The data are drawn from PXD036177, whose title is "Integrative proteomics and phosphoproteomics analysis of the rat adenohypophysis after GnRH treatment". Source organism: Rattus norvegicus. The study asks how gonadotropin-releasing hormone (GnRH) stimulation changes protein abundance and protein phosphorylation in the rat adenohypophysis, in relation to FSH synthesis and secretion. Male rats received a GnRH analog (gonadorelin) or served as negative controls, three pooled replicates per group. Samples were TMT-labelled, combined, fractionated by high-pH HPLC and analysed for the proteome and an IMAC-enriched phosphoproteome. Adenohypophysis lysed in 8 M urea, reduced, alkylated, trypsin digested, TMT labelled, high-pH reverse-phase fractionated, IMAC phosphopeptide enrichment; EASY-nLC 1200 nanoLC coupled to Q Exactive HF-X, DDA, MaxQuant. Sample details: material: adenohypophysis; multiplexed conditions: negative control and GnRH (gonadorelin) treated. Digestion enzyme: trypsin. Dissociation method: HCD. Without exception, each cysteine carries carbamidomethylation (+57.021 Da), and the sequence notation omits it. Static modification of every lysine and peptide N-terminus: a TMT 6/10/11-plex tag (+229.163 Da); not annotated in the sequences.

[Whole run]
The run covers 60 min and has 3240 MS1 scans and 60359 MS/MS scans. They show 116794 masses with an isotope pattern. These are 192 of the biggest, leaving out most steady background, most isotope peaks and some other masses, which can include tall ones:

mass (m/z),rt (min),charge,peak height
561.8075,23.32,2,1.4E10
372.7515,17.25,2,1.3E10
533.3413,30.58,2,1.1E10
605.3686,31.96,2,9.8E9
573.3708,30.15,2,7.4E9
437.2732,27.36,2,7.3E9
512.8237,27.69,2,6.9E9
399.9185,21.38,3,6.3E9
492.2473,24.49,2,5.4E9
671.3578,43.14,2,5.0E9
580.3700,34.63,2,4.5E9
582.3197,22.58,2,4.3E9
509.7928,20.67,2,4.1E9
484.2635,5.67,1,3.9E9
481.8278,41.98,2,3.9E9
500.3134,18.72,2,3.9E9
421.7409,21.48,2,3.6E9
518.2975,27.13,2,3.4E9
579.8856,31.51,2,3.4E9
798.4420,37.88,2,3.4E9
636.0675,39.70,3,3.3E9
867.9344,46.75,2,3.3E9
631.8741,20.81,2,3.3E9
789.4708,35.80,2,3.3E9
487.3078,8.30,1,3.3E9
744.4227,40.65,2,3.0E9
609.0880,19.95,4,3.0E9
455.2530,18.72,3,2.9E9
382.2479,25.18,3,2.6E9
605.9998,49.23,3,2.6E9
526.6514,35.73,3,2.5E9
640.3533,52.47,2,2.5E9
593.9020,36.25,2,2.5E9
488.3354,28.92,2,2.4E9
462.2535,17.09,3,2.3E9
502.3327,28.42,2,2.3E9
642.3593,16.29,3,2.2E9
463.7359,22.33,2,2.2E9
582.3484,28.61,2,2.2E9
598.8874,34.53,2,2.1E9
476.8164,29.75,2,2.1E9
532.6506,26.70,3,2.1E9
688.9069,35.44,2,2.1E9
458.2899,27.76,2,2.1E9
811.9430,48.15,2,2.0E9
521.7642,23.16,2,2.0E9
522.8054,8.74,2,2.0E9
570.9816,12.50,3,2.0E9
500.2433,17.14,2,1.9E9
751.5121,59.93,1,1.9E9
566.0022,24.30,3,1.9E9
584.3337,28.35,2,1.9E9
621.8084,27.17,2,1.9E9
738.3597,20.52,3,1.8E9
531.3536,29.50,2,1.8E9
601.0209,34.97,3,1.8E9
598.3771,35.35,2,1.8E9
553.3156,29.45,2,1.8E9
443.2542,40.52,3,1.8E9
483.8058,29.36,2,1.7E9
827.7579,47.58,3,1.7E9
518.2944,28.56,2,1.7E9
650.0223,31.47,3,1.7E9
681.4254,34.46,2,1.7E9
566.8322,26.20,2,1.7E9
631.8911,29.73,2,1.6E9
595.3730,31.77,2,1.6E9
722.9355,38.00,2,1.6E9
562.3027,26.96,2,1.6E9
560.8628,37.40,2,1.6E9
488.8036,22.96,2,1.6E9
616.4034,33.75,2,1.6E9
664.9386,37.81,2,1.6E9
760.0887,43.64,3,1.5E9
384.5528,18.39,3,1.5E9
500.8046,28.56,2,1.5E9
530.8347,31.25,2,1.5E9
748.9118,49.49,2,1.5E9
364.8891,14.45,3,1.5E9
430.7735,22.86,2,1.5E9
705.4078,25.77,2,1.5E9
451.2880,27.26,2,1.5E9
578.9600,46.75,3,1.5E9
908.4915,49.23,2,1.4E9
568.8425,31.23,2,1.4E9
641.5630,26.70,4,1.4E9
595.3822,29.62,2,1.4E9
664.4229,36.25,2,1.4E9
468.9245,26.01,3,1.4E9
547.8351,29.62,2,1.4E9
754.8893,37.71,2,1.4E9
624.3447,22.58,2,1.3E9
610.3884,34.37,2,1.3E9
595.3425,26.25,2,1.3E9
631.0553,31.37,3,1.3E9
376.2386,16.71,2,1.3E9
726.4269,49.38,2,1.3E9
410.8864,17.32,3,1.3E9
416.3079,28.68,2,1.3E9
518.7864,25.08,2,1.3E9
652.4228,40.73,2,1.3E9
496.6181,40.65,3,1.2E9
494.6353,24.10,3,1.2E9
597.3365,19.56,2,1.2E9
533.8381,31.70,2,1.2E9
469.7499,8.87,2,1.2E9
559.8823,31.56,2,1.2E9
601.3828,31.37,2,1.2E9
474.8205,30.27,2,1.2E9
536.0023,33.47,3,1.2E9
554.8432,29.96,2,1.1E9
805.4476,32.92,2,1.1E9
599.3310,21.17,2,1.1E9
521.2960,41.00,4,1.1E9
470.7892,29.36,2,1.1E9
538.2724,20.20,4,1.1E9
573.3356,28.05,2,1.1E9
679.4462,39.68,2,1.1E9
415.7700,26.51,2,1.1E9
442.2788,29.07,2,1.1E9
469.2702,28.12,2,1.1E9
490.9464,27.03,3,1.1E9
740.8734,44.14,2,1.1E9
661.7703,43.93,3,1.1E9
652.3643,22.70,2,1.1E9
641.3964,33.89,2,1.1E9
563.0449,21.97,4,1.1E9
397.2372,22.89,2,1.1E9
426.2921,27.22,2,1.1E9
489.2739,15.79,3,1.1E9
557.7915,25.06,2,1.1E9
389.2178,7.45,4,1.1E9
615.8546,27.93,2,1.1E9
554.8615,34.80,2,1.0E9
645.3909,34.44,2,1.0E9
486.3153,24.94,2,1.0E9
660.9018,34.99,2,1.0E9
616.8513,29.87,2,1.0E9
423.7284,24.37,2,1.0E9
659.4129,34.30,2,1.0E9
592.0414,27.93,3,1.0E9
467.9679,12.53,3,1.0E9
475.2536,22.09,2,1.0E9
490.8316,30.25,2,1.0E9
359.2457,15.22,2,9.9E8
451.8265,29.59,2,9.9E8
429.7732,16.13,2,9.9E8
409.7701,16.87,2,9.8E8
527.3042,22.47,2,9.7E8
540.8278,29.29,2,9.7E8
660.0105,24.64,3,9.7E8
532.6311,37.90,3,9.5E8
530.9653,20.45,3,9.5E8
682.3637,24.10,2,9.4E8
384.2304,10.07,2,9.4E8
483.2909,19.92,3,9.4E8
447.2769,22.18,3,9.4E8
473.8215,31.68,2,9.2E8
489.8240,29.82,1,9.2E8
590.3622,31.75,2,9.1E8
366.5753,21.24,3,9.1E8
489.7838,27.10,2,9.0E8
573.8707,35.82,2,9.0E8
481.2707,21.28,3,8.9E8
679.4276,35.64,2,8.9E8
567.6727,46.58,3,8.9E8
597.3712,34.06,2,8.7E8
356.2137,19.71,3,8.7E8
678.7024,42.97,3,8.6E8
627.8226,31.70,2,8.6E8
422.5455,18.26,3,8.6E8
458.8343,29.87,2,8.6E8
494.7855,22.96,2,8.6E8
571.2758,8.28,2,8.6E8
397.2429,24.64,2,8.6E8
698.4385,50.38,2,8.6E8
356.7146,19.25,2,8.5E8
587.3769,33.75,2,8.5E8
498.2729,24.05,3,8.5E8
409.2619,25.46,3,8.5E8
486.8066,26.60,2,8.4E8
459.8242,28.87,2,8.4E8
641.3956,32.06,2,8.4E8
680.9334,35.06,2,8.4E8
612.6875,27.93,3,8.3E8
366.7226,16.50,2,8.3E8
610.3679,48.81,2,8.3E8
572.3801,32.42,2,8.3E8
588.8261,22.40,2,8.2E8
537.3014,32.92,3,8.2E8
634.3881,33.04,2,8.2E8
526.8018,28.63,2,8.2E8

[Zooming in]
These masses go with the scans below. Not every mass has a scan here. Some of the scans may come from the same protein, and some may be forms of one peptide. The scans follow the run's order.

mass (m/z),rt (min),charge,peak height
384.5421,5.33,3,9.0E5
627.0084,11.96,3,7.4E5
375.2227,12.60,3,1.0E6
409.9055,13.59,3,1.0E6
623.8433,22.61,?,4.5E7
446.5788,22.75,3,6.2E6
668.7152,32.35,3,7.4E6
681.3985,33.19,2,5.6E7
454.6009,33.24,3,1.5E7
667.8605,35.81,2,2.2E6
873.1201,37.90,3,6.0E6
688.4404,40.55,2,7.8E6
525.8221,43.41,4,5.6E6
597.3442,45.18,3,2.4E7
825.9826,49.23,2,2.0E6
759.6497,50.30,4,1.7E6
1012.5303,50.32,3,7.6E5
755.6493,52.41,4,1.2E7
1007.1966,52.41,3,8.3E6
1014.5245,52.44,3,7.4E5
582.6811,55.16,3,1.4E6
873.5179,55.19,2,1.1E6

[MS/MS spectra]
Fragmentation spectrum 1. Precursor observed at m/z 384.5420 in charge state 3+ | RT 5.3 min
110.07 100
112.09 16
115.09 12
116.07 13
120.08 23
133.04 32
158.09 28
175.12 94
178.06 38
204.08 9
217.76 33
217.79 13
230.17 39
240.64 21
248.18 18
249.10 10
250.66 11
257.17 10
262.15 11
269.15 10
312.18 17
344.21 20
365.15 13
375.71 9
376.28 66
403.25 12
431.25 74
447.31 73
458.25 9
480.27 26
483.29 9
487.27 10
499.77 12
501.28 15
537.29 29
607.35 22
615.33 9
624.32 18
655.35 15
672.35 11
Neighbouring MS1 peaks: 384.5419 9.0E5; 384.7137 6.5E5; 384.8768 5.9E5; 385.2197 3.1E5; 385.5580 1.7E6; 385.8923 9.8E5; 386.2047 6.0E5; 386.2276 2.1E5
Assigned peaks:
* 175.12 = y1+ +R
* 312.18 = y2+ +H
* 480.27 = y4+ +PA
* 240.64 = y4++
* 537.29 = y5+ +G
* 269.15 = y5++
* 624.32 = y6+ +S
* 344.21 = b1+ +N
* 431.25 = b2+ +S
* 615.33 = b4+ +PS
* 672.35 = b5+ +G
* 158.09 = y1-NH3+
* 403.25 = a2+
* 110.07 = imm H
* 112.09 = imm R-NH3
* 230.17 = tag ion
Peptide call: NSPSGPAHR
Match probability: 0.99
Source protein: Rho GTPase-activating protein 21 (Arhgap21, A0A8I6GDA1)

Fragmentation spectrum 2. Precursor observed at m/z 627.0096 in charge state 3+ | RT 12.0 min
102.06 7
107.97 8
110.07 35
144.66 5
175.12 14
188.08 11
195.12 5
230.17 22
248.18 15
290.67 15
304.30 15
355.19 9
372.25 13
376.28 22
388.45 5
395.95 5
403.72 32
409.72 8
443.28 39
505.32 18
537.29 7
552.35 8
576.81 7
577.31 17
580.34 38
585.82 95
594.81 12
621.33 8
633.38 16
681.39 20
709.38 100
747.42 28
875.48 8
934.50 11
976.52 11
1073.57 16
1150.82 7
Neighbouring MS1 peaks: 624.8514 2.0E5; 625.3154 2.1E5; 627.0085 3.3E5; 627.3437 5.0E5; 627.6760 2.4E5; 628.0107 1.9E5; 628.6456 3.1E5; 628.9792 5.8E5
Assigned peaks:
* 376.28 = y1+ +K
* 505.32 = y2+ +E
* 633.38 = y3+ +Q
* 747.42 = y4+ +N
* 875.48 = y5+ +Q
* 976.52 = y6+ +T
* 537.29 = y7++ +P
* 585.82 = y8++ +P
* 372.25 = b2+ +AA
* 443.28 = b3+ +A
* 580.34 = b4+ +H
* 290.67 = b4++
* 709.38 = b5+ +E
* 355.19 = b5++
* 403.72 = b6++ +P
* 576.81 = y8-H2O++
* 577.31 = y8-NH3++
* 552.35 = a4+
* 681.39 = a5+
* 621.33 = parent-NH3+++
* 102.06 = imm E
* 110.07 = imm H
* 230.17 = tag ion
Peptide call: AAAHEPPTQNQEK
Match probability: 0.99
Source protein: threonine--tRNA ligase (Tars3, A0A8I6AAW1)

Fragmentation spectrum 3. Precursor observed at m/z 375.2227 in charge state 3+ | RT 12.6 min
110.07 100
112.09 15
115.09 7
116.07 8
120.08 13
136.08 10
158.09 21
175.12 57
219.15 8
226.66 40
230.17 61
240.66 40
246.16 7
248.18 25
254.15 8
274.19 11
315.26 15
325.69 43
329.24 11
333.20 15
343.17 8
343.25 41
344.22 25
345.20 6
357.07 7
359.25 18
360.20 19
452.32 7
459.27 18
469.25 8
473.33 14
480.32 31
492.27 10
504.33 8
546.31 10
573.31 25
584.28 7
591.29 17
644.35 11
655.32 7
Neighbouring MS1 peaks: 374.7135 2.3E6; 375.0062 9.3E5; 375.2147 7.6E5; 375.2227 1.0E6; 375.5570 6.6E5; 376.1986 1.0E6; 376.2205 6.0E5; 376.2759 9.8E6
Assigned peaks:
* 175.12 = y1+ +R
* 246.16 = y2+ +A
* 360.20 = y3+ +N
* 459.27 = y4+ +V
* 573.31 = y5+ +N
* 644.35 = y6+ +A
* 343.25 = b1+ +L
* 480.32 = b2+ +H
* 240.66 = b2++
* 333.20 = b4++ +AN
* 158.09 = y1-NH3+
* 343.17 = y3-NH3+
* 315.26 = a1+
* 452.32 = a2+
* 110.07 = imm H
* 112.09 = imm R-NH3
* 230.17 = tag ion
Peptide call: LHANVNAR
Match probability: 0.99
Source protein: Nuclear factor NF-kappa-B p100 subunit (Nfkb2, A0A8I6G6F3)

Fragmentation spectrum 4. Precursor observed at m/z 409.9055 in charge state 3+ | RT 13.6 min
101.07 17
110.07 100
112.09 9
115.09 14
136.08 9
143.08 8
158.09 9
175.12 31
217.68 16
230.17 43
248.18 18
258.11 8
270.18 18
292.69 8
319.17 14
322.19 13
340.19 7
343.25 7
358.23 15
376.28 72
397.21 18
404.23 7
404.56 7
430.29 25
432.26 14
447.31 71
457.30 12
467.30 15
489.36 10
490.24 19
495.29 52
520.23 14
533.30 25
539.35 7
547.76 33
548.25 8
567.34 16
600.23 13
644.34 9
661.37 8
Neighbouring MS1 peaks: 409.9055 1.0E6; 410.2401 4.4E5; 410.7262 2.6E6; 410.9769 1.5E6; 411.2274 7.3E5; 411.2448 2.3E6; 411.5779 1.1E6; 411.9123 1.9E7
Assigned peaks:
* 175.12 = y1+ +R
* 319.17 = y3+ +GS
* 432.26 = y4+ +I
* 533.30 = y5+ +T
* 661.37 = y6+ +Q
* 343.25 = b1+ +L
* 430.29 = b2+ +S
* 567.34 = b3+ +H
* 158.09 = y1-NH3+
* 644.34 = y6-NH3+
* 539.35 = a3+
* 404.23 = parent-NH3+++
* 101.07 = imm Q
* 110.07 = imm H
* 112.09 = imm R-NH3
* 230.17 = tag ion
* 404.56 = parent-NH3+++ iso1
Peptide call: LSHQTIGSR
Match probability: 0.99
Source protein: Rho GTPase-activating protein 21 (Arhgap21, A0A8I6GDA1)

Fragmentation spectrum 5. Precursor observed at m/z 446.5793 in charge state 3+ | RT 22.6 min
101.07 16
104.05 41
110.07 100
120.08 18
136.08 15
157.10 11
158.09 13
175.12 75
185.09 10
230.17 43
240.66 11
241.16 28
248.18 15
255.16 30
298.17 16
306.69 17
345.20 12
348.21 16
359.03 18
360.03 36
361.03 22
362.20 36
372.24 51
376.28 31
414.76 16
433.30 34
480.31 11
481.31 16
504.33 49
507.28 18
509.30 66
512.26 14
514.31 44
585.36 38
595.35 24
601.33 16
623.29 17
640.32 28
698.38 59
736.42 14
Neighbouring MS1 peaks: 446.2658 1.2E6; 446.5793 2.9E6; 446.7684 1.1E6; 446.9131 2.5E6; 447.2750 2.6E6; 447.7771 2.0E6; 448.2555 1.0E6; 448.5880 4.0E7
Assigned peaks:
* 175.12 = y1+ +R
* 601.33 = y5+
* 698.38 = y6+ +P
* 372.24 = b2+ +AA
* 509.30 = b3+ +H
* 255.16 = b3++
* 158.09 = y1-NH3+
* 481.31 = a3+
* 157.10 = int(PS-CO)
* 185.09 = int(PS)
* 298.17 = int(SPL)
* 104.05 = imm M
* 110.07 = imm H
* 230.17 = tag ion
Peptide call: AAHMPSPLER
Match probability: 0.99
Source protein: Oxysterol-binding protein (Osbpl3, D3ZHZ3)

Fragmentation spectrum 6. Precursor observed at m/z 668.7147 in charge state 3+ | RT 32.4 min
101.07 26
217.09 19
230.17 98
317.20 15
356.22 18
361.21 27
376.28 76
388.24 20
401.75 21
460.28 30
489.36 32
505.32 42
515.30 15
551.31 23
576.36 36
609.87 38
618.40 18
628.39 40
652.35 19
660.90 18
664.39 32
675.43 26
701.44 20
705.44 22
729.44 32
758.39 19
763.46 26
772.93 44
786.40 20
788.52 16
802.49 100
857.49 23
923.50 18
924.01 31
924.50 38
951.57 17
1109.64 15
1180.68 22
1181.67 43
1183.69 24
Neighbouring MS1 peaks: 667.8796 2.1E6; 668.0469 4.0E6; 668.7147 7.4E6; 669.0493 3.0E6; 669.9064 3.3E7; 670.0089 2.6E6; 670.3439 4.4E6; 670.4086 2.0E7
Assigned peaks:
* 376.28 = y1+ +K
* 489.36 = y2+ +L
* 701.44 = y4+ +PD
* 609.87 = y6++ +CK
* 772.93 = y9++ +PND
* 361.21 = b1+ +M
* 460.28 = b2+ +V
* 786.40 = b5+ +PND
* 652.35 = b7++ +CK
* 758.39 = b9++ +PD
* 230.17 = tag ion
Peptide call: MVPNDCKPDLK
Match probability: 0.99
Source protein: Chimerin 1 (Chn1, A0A8I5ZUM2)
Likely co-fragmented peptide: TPSLTQQSQPSLEK [z=3] - y2+ 505.32, b3+ 515.30, y3+ 618.40, b4+ 628.39, y4+ 705.44, b5+ 729.44, y5+ 802.49, b6+ 857.49

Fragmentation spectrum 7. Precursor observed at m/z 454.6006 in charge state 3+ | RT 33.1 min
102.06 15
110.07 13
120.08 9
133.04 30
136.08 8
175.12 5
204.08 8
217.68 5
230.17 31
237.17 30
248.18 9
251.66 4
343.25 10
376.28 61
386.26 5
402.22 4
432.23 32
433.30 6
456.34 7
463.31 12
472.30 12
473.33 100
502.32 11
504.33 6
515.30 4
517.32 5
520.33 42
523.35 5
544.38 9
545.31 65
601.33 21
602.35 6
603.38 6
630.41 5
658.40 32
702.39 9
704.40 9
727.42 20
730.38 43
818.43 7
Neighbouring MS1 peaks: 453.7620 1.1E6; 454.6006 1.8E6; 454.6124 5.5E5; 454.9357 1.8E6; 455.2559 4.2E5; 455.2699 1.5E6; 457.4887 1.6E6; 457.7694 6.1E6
Assigned peaks:
* 376.28 = y1+ +K
* 473.33 = y2+ +P
* 237.17 = y2++
* 704.40 = y4+ +CA
* 432.23 = b2+ +SD
* 545.31 = b3+ +L
* 658.40 = b4+ +I
* 818.43 = b5+ +C
* 517.32 = a3+
* 630.41 = a4+
* 133.04 = imm C(cam)
* 230.17 = tag ion
Peptide call: SDLICAPK
Match probability: 0.99
Source protein: Coronin (Coro1c, A6J220)

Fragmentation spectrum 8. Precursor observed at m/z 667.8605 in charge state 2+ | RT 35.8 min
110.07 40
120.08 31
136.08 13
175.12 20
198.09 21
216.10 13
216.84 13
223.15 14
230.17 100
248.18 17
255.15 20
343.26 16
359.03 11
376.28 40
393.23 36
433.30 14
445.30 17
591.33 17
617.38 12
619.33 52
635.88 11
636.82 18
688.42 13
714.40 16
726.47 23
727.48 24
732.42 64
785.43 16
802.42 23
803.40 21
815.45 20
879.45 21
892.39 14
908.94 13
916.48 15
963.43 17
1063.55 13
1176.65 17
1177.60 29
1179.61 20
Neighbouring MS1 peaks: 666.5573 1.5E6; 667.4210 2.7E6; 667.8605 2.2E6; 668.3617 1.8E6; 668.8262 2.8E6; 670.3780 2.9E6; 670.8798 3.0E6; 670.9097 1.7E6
Assigned peaks:
* 175.12 = y1+ +R
* 714.40 = b4+
* 785.43 = b5+ +A
* 916.48 = b6+ +M
* 1063.55 = b7+ +F
* 255.15 = y2-NH3+
* 120.08 = imm F
* 230.17 = tag ion
Peptide call: QNEIAMFPR
Match probability: 0.90
Source protein: Oxysterol-binding protein (Osbpl3, D3ZHZ3)

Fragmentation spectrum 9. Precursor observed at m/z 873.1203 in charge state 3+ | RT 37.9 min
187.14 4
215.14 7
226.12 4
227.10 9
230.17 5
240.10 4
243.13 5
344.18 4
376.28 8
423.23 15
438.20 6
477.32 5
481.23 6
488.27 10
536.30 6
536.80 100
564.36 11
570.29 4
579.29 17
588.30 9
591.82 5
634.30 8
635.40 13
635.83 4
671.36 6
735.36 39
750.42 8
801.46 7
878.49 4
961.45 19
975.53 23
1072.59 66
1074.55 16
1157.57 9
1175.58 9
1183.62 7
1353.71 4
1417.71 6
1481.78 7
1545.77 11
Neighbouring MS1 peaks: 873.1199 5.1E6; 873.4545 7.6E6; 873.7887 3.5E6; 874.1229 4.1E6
Assigned peaks:
* 376.28 = y1+ +K
* 477.32 = y2+ +T
* 564.36 = y3+ +S
* 635.40 = y4+ +A
* 750.42 = y5+ +D
* 878.49 = y6+ +Q
* 975.53 = y7+ +P
* 488.27 = y7++
* 1072.59 = y8+ +P
* 536.80 = y8++
* 634.30 = b4+
* 735.36 = b5+ +T
* 961.45 = b7+ +PE
* 1175.58 = b9+ +LT
* 1417.71 = b11+ +LE
* 1545.77 = b12+ +Q
* 1183.62 = y9-NH3+
* 591.82 = y9-H2O++
* 671.36 = b5-CH4SO+
* 1157.57 = b9-H2O+
* 1353.71 = b11-CH4SO+
* 1481.78 = b12-CH4SO+
* 187.14 = int(LT-CO)
* 215.14 = int(LT)
* 226.12 = int(QP)
* 227.10 = int(PE)
* 243.13 = int(EL)
* 344.18 = int(ELT)
* 438.20 = int(PPQD)
* 230.17 = tag ion
Peptide call: M[Oxidation]AGETPELTLEQPPQDASTK
Match probability: 0.99
Source protein: Apoptosis regulator BAX (Bax, Q63690)

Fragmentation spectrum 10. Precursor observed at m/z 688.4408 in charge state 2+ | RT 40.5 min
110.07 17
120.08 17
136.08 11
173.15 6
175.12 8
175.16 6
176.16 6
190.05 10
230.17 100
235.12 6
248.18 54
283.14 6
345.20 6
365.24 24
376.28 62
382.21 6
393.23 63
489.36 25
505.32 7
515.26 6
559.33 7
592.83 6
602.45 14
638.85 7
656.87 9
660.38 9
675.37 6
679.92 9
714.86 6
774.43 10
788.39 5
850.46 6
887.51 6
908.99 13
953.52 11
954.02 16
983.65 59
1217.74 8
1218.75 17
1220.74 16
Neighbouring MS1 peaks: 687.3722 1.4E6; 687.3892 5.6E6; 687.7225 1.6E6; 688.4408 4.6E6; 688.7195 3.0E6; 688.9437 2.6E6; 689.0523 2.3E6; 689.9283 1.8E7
Assigned peaks:
* 376.28 = y1+ +K
* 489.36 = y2+ +L
* 602.45 = y3+ +I
* 983.65 = y7+
* 393.23 = b1+ +Y
* 675.37 = b4+ +PGQ
* 774.43 = b5+ +V
* 887.51 = b6+ +I
* 365.24 = a1+
* 679.92 = parent-NH3++
* 283.14 = int(PGQ)
* 382.21 = int(PGQV)
* 136.08 = imm Y
* 230.17 = tag ion
Peptide call: YPGQVILK
Match probability: 0.99
Source protein: Junction mediating and regulatory protein, p53 cofactor (Jmy, M0R8J3)

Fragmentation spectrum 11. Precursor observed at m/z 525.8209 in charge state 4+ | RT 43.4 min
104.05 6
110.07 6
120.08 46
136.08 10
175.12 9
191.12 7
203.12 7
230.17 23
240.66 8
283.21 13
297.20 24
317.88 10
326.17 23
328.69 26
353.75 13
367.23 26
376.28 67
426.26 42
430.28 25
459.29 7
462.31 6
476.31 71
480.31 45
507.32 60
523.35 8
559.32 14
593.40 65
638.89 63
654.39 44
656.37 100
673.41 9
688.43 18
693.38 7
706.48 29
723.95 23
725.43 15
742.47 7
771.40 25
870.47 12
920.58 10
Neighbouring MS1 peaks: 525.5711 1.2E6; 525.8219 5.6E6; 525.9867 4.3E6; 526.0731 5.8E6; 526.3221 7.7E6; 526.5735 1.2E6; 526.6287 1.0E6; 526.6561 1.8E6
Assigned peaks:
* 376.28 = y1+ +K
* 507.32 = y2+ +M
* 654.39 = y3+ +F
* 725.43 = y4+ +A
* 476.31 = b5++
* 317.88 = b5+++
* 638.89 = b8++ +PLD
* 426.26 = b8+++
* 688.43 = b9++ +V
* 459.29 = b9+++
* 723.95 = b10++ +A
* 326.17 = int(PLD)
* 104.05 = imm M
* 110.07 = imm H
* 120.08 = imm F
* 230.17 = tag ion
Peptide call: GHGLKPLDVAFMK
Match probability: 0.98
Source protein: Septin-2 (Septin2, Q91Y81)

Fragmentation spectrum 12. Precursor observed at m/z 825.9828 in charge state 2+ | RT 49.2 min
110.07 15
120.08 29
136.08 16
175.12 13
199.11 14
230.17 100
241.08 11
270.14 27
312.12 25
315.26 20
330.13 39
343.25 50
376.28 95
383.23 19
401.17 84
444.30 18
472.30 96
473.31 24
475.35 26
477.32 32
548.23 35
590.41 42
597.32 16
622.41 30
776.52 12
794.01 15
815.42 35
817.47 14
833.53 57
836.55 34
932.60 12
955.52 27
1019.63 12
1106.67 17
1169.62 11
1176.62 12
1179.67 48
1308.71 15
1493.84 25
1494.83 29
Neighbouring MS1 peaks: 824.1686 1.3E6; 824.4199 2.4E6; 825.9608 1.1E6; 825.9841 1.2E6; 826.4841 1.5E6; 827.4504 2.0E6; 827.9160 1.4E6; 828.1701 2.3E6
Assigned peaks:
* 376.28 = y1+ +K
* 475.35 = y2+ +V
* 622.41 = y3+ +F
* 836.55 = y5+ +TI
* 1179.67 = y8+ +PMD
* 1308.71 = y9+ +E
* 343.25 = b1+ +L
* 472.30 = b2+ +E
* 815.42 = b5+ +PMD
* 1176.62 = b8+ +TIF
* 315.26 = a1+
* 444.30 = a2+
* 817.47 = parent-NH3++
* 120.08 = imm F
* 230.17 = tag ion
Peptide call: LEPMDTIFVK
Match probability: 0.99
Source protein: Rho GTPase-activating protein 21 (Arhgap21, A0A8I6GDA1)

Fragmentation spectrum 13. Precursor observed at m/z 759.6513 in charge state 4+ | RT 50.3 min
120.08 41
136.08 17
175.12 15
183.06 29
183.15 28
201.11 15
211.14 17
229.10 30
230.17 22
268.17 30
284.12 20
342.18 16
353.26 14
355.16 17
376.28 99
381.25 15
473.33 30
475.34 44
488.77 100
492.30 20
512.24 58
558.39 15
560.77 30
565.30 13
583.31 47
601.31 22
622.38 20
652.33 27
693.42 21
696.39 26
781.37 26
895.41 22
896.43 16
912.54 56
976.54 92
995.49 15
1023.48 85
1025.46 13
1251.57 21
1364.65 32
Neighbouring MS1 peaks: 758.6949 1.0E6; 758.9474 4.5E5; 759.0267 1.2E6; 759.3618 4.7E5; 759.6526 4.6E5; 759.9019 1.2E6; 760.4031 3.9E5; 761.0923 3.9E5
Assigned peaks:
* 376.28 = y1+ +K
* 475.34 = y2+ +V
* 622.38 = y3+ +M[Oxidation]
* 693.42 = y4+ +A
* 976.54 = y7+ +PGE
* 488.77 = y7++
* 492.30 = b2+ +VY
* 652.33 = b3+ +C
* 781.37 = b4+ +E
* 895.41 = b5+ +N
* 1023.48 = b6+ +Q
* 1251.57 = b8+ +PM
* 1364.65 = b9+ +L
* 912.54 = y7-CH4SO+
* 183.15 = int(LP-CO)
* 201.11 = int(PM-CO)
* 211.14 = int(LP)
* 229.10 = int(PM)
* 268.17 = int(PIG)
* 284.12 = int(PGE)
* 342.18 = int(PML)
* 355.16 = int(PGEA)
* 381.25 = int(LPIG)
* 583.31 = int(PIGLSD)
* 136.08 = imm Y
* 230.17 = tag ion
Peptide call: VYCENQPMLPIGLSDIPGEAM[Oxidation]VK
Match probability: 0.99
Source protein: Casein kinase II subunit beta (Csnk2b, P67874)

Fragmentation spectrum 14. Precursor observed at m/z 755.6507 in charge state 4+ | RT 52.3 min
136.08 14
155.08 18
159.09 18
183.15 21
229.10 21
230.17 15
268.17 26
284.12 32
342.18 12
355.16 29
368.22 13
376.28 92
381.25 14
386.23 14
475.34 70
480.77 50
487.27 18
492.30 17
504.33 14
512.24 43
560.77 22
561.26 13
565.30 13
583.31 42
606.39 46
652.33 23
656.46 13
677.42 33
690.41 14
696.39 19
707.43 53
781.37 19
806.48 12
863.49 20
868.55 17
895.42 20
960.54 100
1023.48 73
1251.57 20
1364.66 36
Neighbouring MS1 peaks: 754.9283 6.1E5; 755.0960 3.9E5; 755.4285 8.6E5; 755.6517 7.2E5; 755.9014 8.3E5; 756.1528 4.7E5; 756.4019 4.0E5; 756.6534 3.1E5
Against scan 13, the neutral mass is about 16.00 Da lighter. Shared peaks include scan 13's b3+, b4+, b5+, b6+, b8+, b9+, y1+ and y2+. Moved by the same mass, divided by the ion's charge: scan 13's y3+ to 606.39, y4+ to 677.42, y7+ to 960.54, y7++ to 480.77.
Assigned peaks:
* 376.28 = y1+ +K
* 475.34 = y2+ +V
* 606.39 = y3+ +M
* 677.42 = y4+ +A
* 863.49 = y6+ +GE
* 960.54 = y7+ +P
* 480.77 = y7++
* 492.30 = b2+ +VY
* 652.33 = b3+ +C
* 781.37 = b4+ +E
* 895.42 = b5+ +N
* 1023.48 = b6+ +Q
* 1251.57 = b8+ +PM
* 1364.66 = b9+ +L
* 155.08 = int(PG)
* 229.10 = int(PM)
* 268.17 = int(PIG)
* 284.12 = int(PGE)
* 342.18 = int(PML)
* 355.16 = int(PGEA)
* 381.25 = int(LPIG)
* 583.31 = int(PIGLSD)
* 136.08 = imm Y
* 230.17 = tag ion
Peptide call: VYCENQPMLPIGLSDIPGEAMVK
Match probability: 0.99
Source protein: Casein kinase II subunit beta (Csnk2b, P67874)

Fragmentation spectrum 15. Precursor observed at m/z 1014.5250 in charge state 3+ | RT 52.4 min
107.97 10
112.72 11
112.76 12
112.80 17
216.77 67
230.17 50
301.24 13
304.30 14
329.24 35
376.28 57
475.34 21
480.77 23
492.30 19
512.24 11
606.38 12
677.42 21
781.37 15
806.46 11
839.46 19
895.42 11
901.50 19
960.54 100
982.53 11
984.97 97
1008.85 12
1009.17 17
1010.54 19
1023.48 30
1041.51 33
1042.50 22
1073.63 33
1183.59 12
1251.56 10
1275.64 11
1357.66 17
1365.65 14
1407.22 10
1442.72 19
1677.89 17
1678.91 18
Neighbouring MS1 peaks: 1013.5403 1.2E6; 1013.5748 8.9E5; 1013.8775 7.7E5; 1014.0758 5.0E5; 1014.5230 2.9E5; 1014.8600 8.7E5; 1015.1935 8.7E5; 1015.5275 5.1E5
Against scan 14, this peptide measures about 21.98 Da heavier. Shared peaks include that scan's b6+, b8+, y1+, y2+, y3+, y4+, y7+ and y7++.
Assigned peaks:
* 376.28 = y1+ +K
* 475.34 = y2+ +V
* 606.38 = y3+ +M
* 677.42 = y4+ +A
* 806.46 = y5+ +E
* 960.54 = y7+ +PG
* 480.77 = y7++
* 1073.63 = y8+ +I
* 1677.89 = y14+
* 839.46 = y14++
* 1275.64 = y21++
* 329.24 = b1+ +V
* 492.30 = b2+ +Y
* 781.37 = b4+ +CE
* 895.42 = b5+ +N
* 1023.48 = b6+ +Q
* 1251.56 = b8+ +PM
* 301.24 = a1+
* 1008.85 = parent-NH3+++
* 230.17 = tag ion
Peptide call: VYCENQPMLPIGLSDIPGEAMVK with a sodium ion in place of a proton (+21.982 Da); the site is not settled
Match probability: 0.90
Source protein: Casein kinase II subunit beta (Csnk2b, P67874)

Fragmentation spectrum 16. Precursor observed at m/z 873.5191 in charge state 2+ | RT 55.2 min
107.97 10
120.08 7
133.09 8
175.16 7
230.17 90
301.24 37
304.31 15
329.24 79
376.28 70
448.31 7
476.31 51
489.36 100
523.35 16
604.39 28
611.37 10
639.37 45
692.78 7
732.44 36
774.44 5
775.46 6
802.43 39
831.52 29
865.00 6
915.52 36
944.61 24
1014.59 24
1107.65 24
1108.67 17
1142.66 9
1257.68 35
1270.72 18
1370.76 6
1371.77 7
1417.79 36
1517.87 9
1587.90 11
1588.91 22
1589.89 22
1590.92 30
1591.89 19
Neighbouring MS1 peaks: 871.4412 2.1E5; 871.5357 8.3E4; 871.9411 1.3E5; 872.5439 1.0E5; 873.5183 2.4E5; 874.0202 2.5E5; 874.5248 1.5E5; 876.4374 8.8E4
Assigned peaks:
* 376.28 = y1+ +K
* 489.36 = y2+ +L
* 604.39 = y3+ +D
* 732.44 = y4+ +Q
* 831.52 = y5+ +V
* 944.61 = y6+ +L
* 1107.65 = y7+ +Y
* 1270.72 = y8+ +Y
* 1417.79 = y9+ +F
* 329.24 = b1+ +V
* 476.31 = b2+ +F
* 639.37 = b3+ +Y
* 802.43 = b4+ +Y
* 915.52 = b5+ +L
* 1014.59 = b6+ +V
* 1142.66 = b7+ +Q
* 1257.68 = b8+ +D
* 1370.76 = b9+ +L
* 301.24 = a1+
* 448.31 = a2+
* 611.37 = a3+
* 774.44 = a4+
* 865.00 = parent-NH3++
* 120.08 = imm F
* 230.17 = tag ion
Peptide call: VFYYLVQDLK
Match probability: 0.99
Source protein: Protein mago nashi homolog (Magoh, Q27W02)

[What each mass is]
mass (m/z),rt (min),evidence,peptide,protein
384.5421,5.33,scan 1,NSPSGPAHR,Arhgap21
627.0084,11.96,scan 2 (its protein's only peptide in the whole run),AAAHEPPTQNQEK,Tars3 (rests on one peptide)
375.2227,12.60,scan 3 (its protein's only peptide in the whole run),LHANVNAR,Nfkb2 (rests on one peptide)
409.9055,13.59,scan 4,LSHQTIGSR,Arhgap21
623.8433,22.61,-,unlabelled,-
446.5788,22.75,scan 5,AAHMPSPLER,Osbpl3
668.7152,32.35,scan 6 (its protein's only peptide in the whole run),MVPNDCKPDLK,Chn1 (rests on one peptide)
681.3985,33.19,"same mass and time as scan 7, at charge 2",SDLICAPK,Coro1c
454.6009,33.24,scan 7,SDLICAPK,Coro1c
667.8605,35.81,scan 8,QNEIAMFPR,Osbpl3
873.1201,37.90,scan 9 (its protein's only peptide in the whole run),M[Oxidation]AGETPELTLEQPPQDASTK,Bax (rests on one peptide)
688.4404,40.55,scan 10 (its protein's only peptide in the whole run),YPGQVILK,Jmy (rests on one peptide)
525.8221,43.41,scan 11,GHGLKPLDVAFMK,Septin2
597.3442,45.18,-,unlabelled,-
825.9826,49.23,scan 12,LEPMDTIFVK,Arhgap21
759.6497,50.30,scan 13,VYCENQPMLPIGLSDIPGEAM[Oxidation]VK,Csnk2b
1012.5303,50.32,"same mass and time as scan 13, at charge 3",VYCENQPMLPIGLSDIPGEAM[Oxidation]VK,Csnk2b
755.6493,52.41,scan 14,VYCENQPMLPIGLSDIPGEAMVK,Csnk2b
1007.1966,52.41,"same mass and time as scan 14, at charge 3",VYCENQPMLPIGLSDIPGEAMVK,Csnk2b
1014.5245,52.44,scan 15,VYCENQPMLPIGLSDIPGEAMVK + a sodium ion in place of a proton (+21.982 Da) (site open),Csnk2b
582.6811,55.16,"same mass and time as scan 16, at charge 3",VFYYLVQDLK,Magoh
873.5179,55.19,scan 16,VFYYLVQDLK,Magoh

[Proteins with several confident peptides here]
- Scans 1, 4 and 12: 3 peptides of Rho GTPase-activating protein 21 (Arhgap21, A0A8I6GDA1). These scans cover residues 100-109, 293-301 and 332-340 of its 1981 residues.
- Scans 5 and 8: 2 peptides of Oxysterol-binding protein (Osbpl3, D3ZHZ3). These scans cover residues 148-156 and 571-580 of its 886 residues.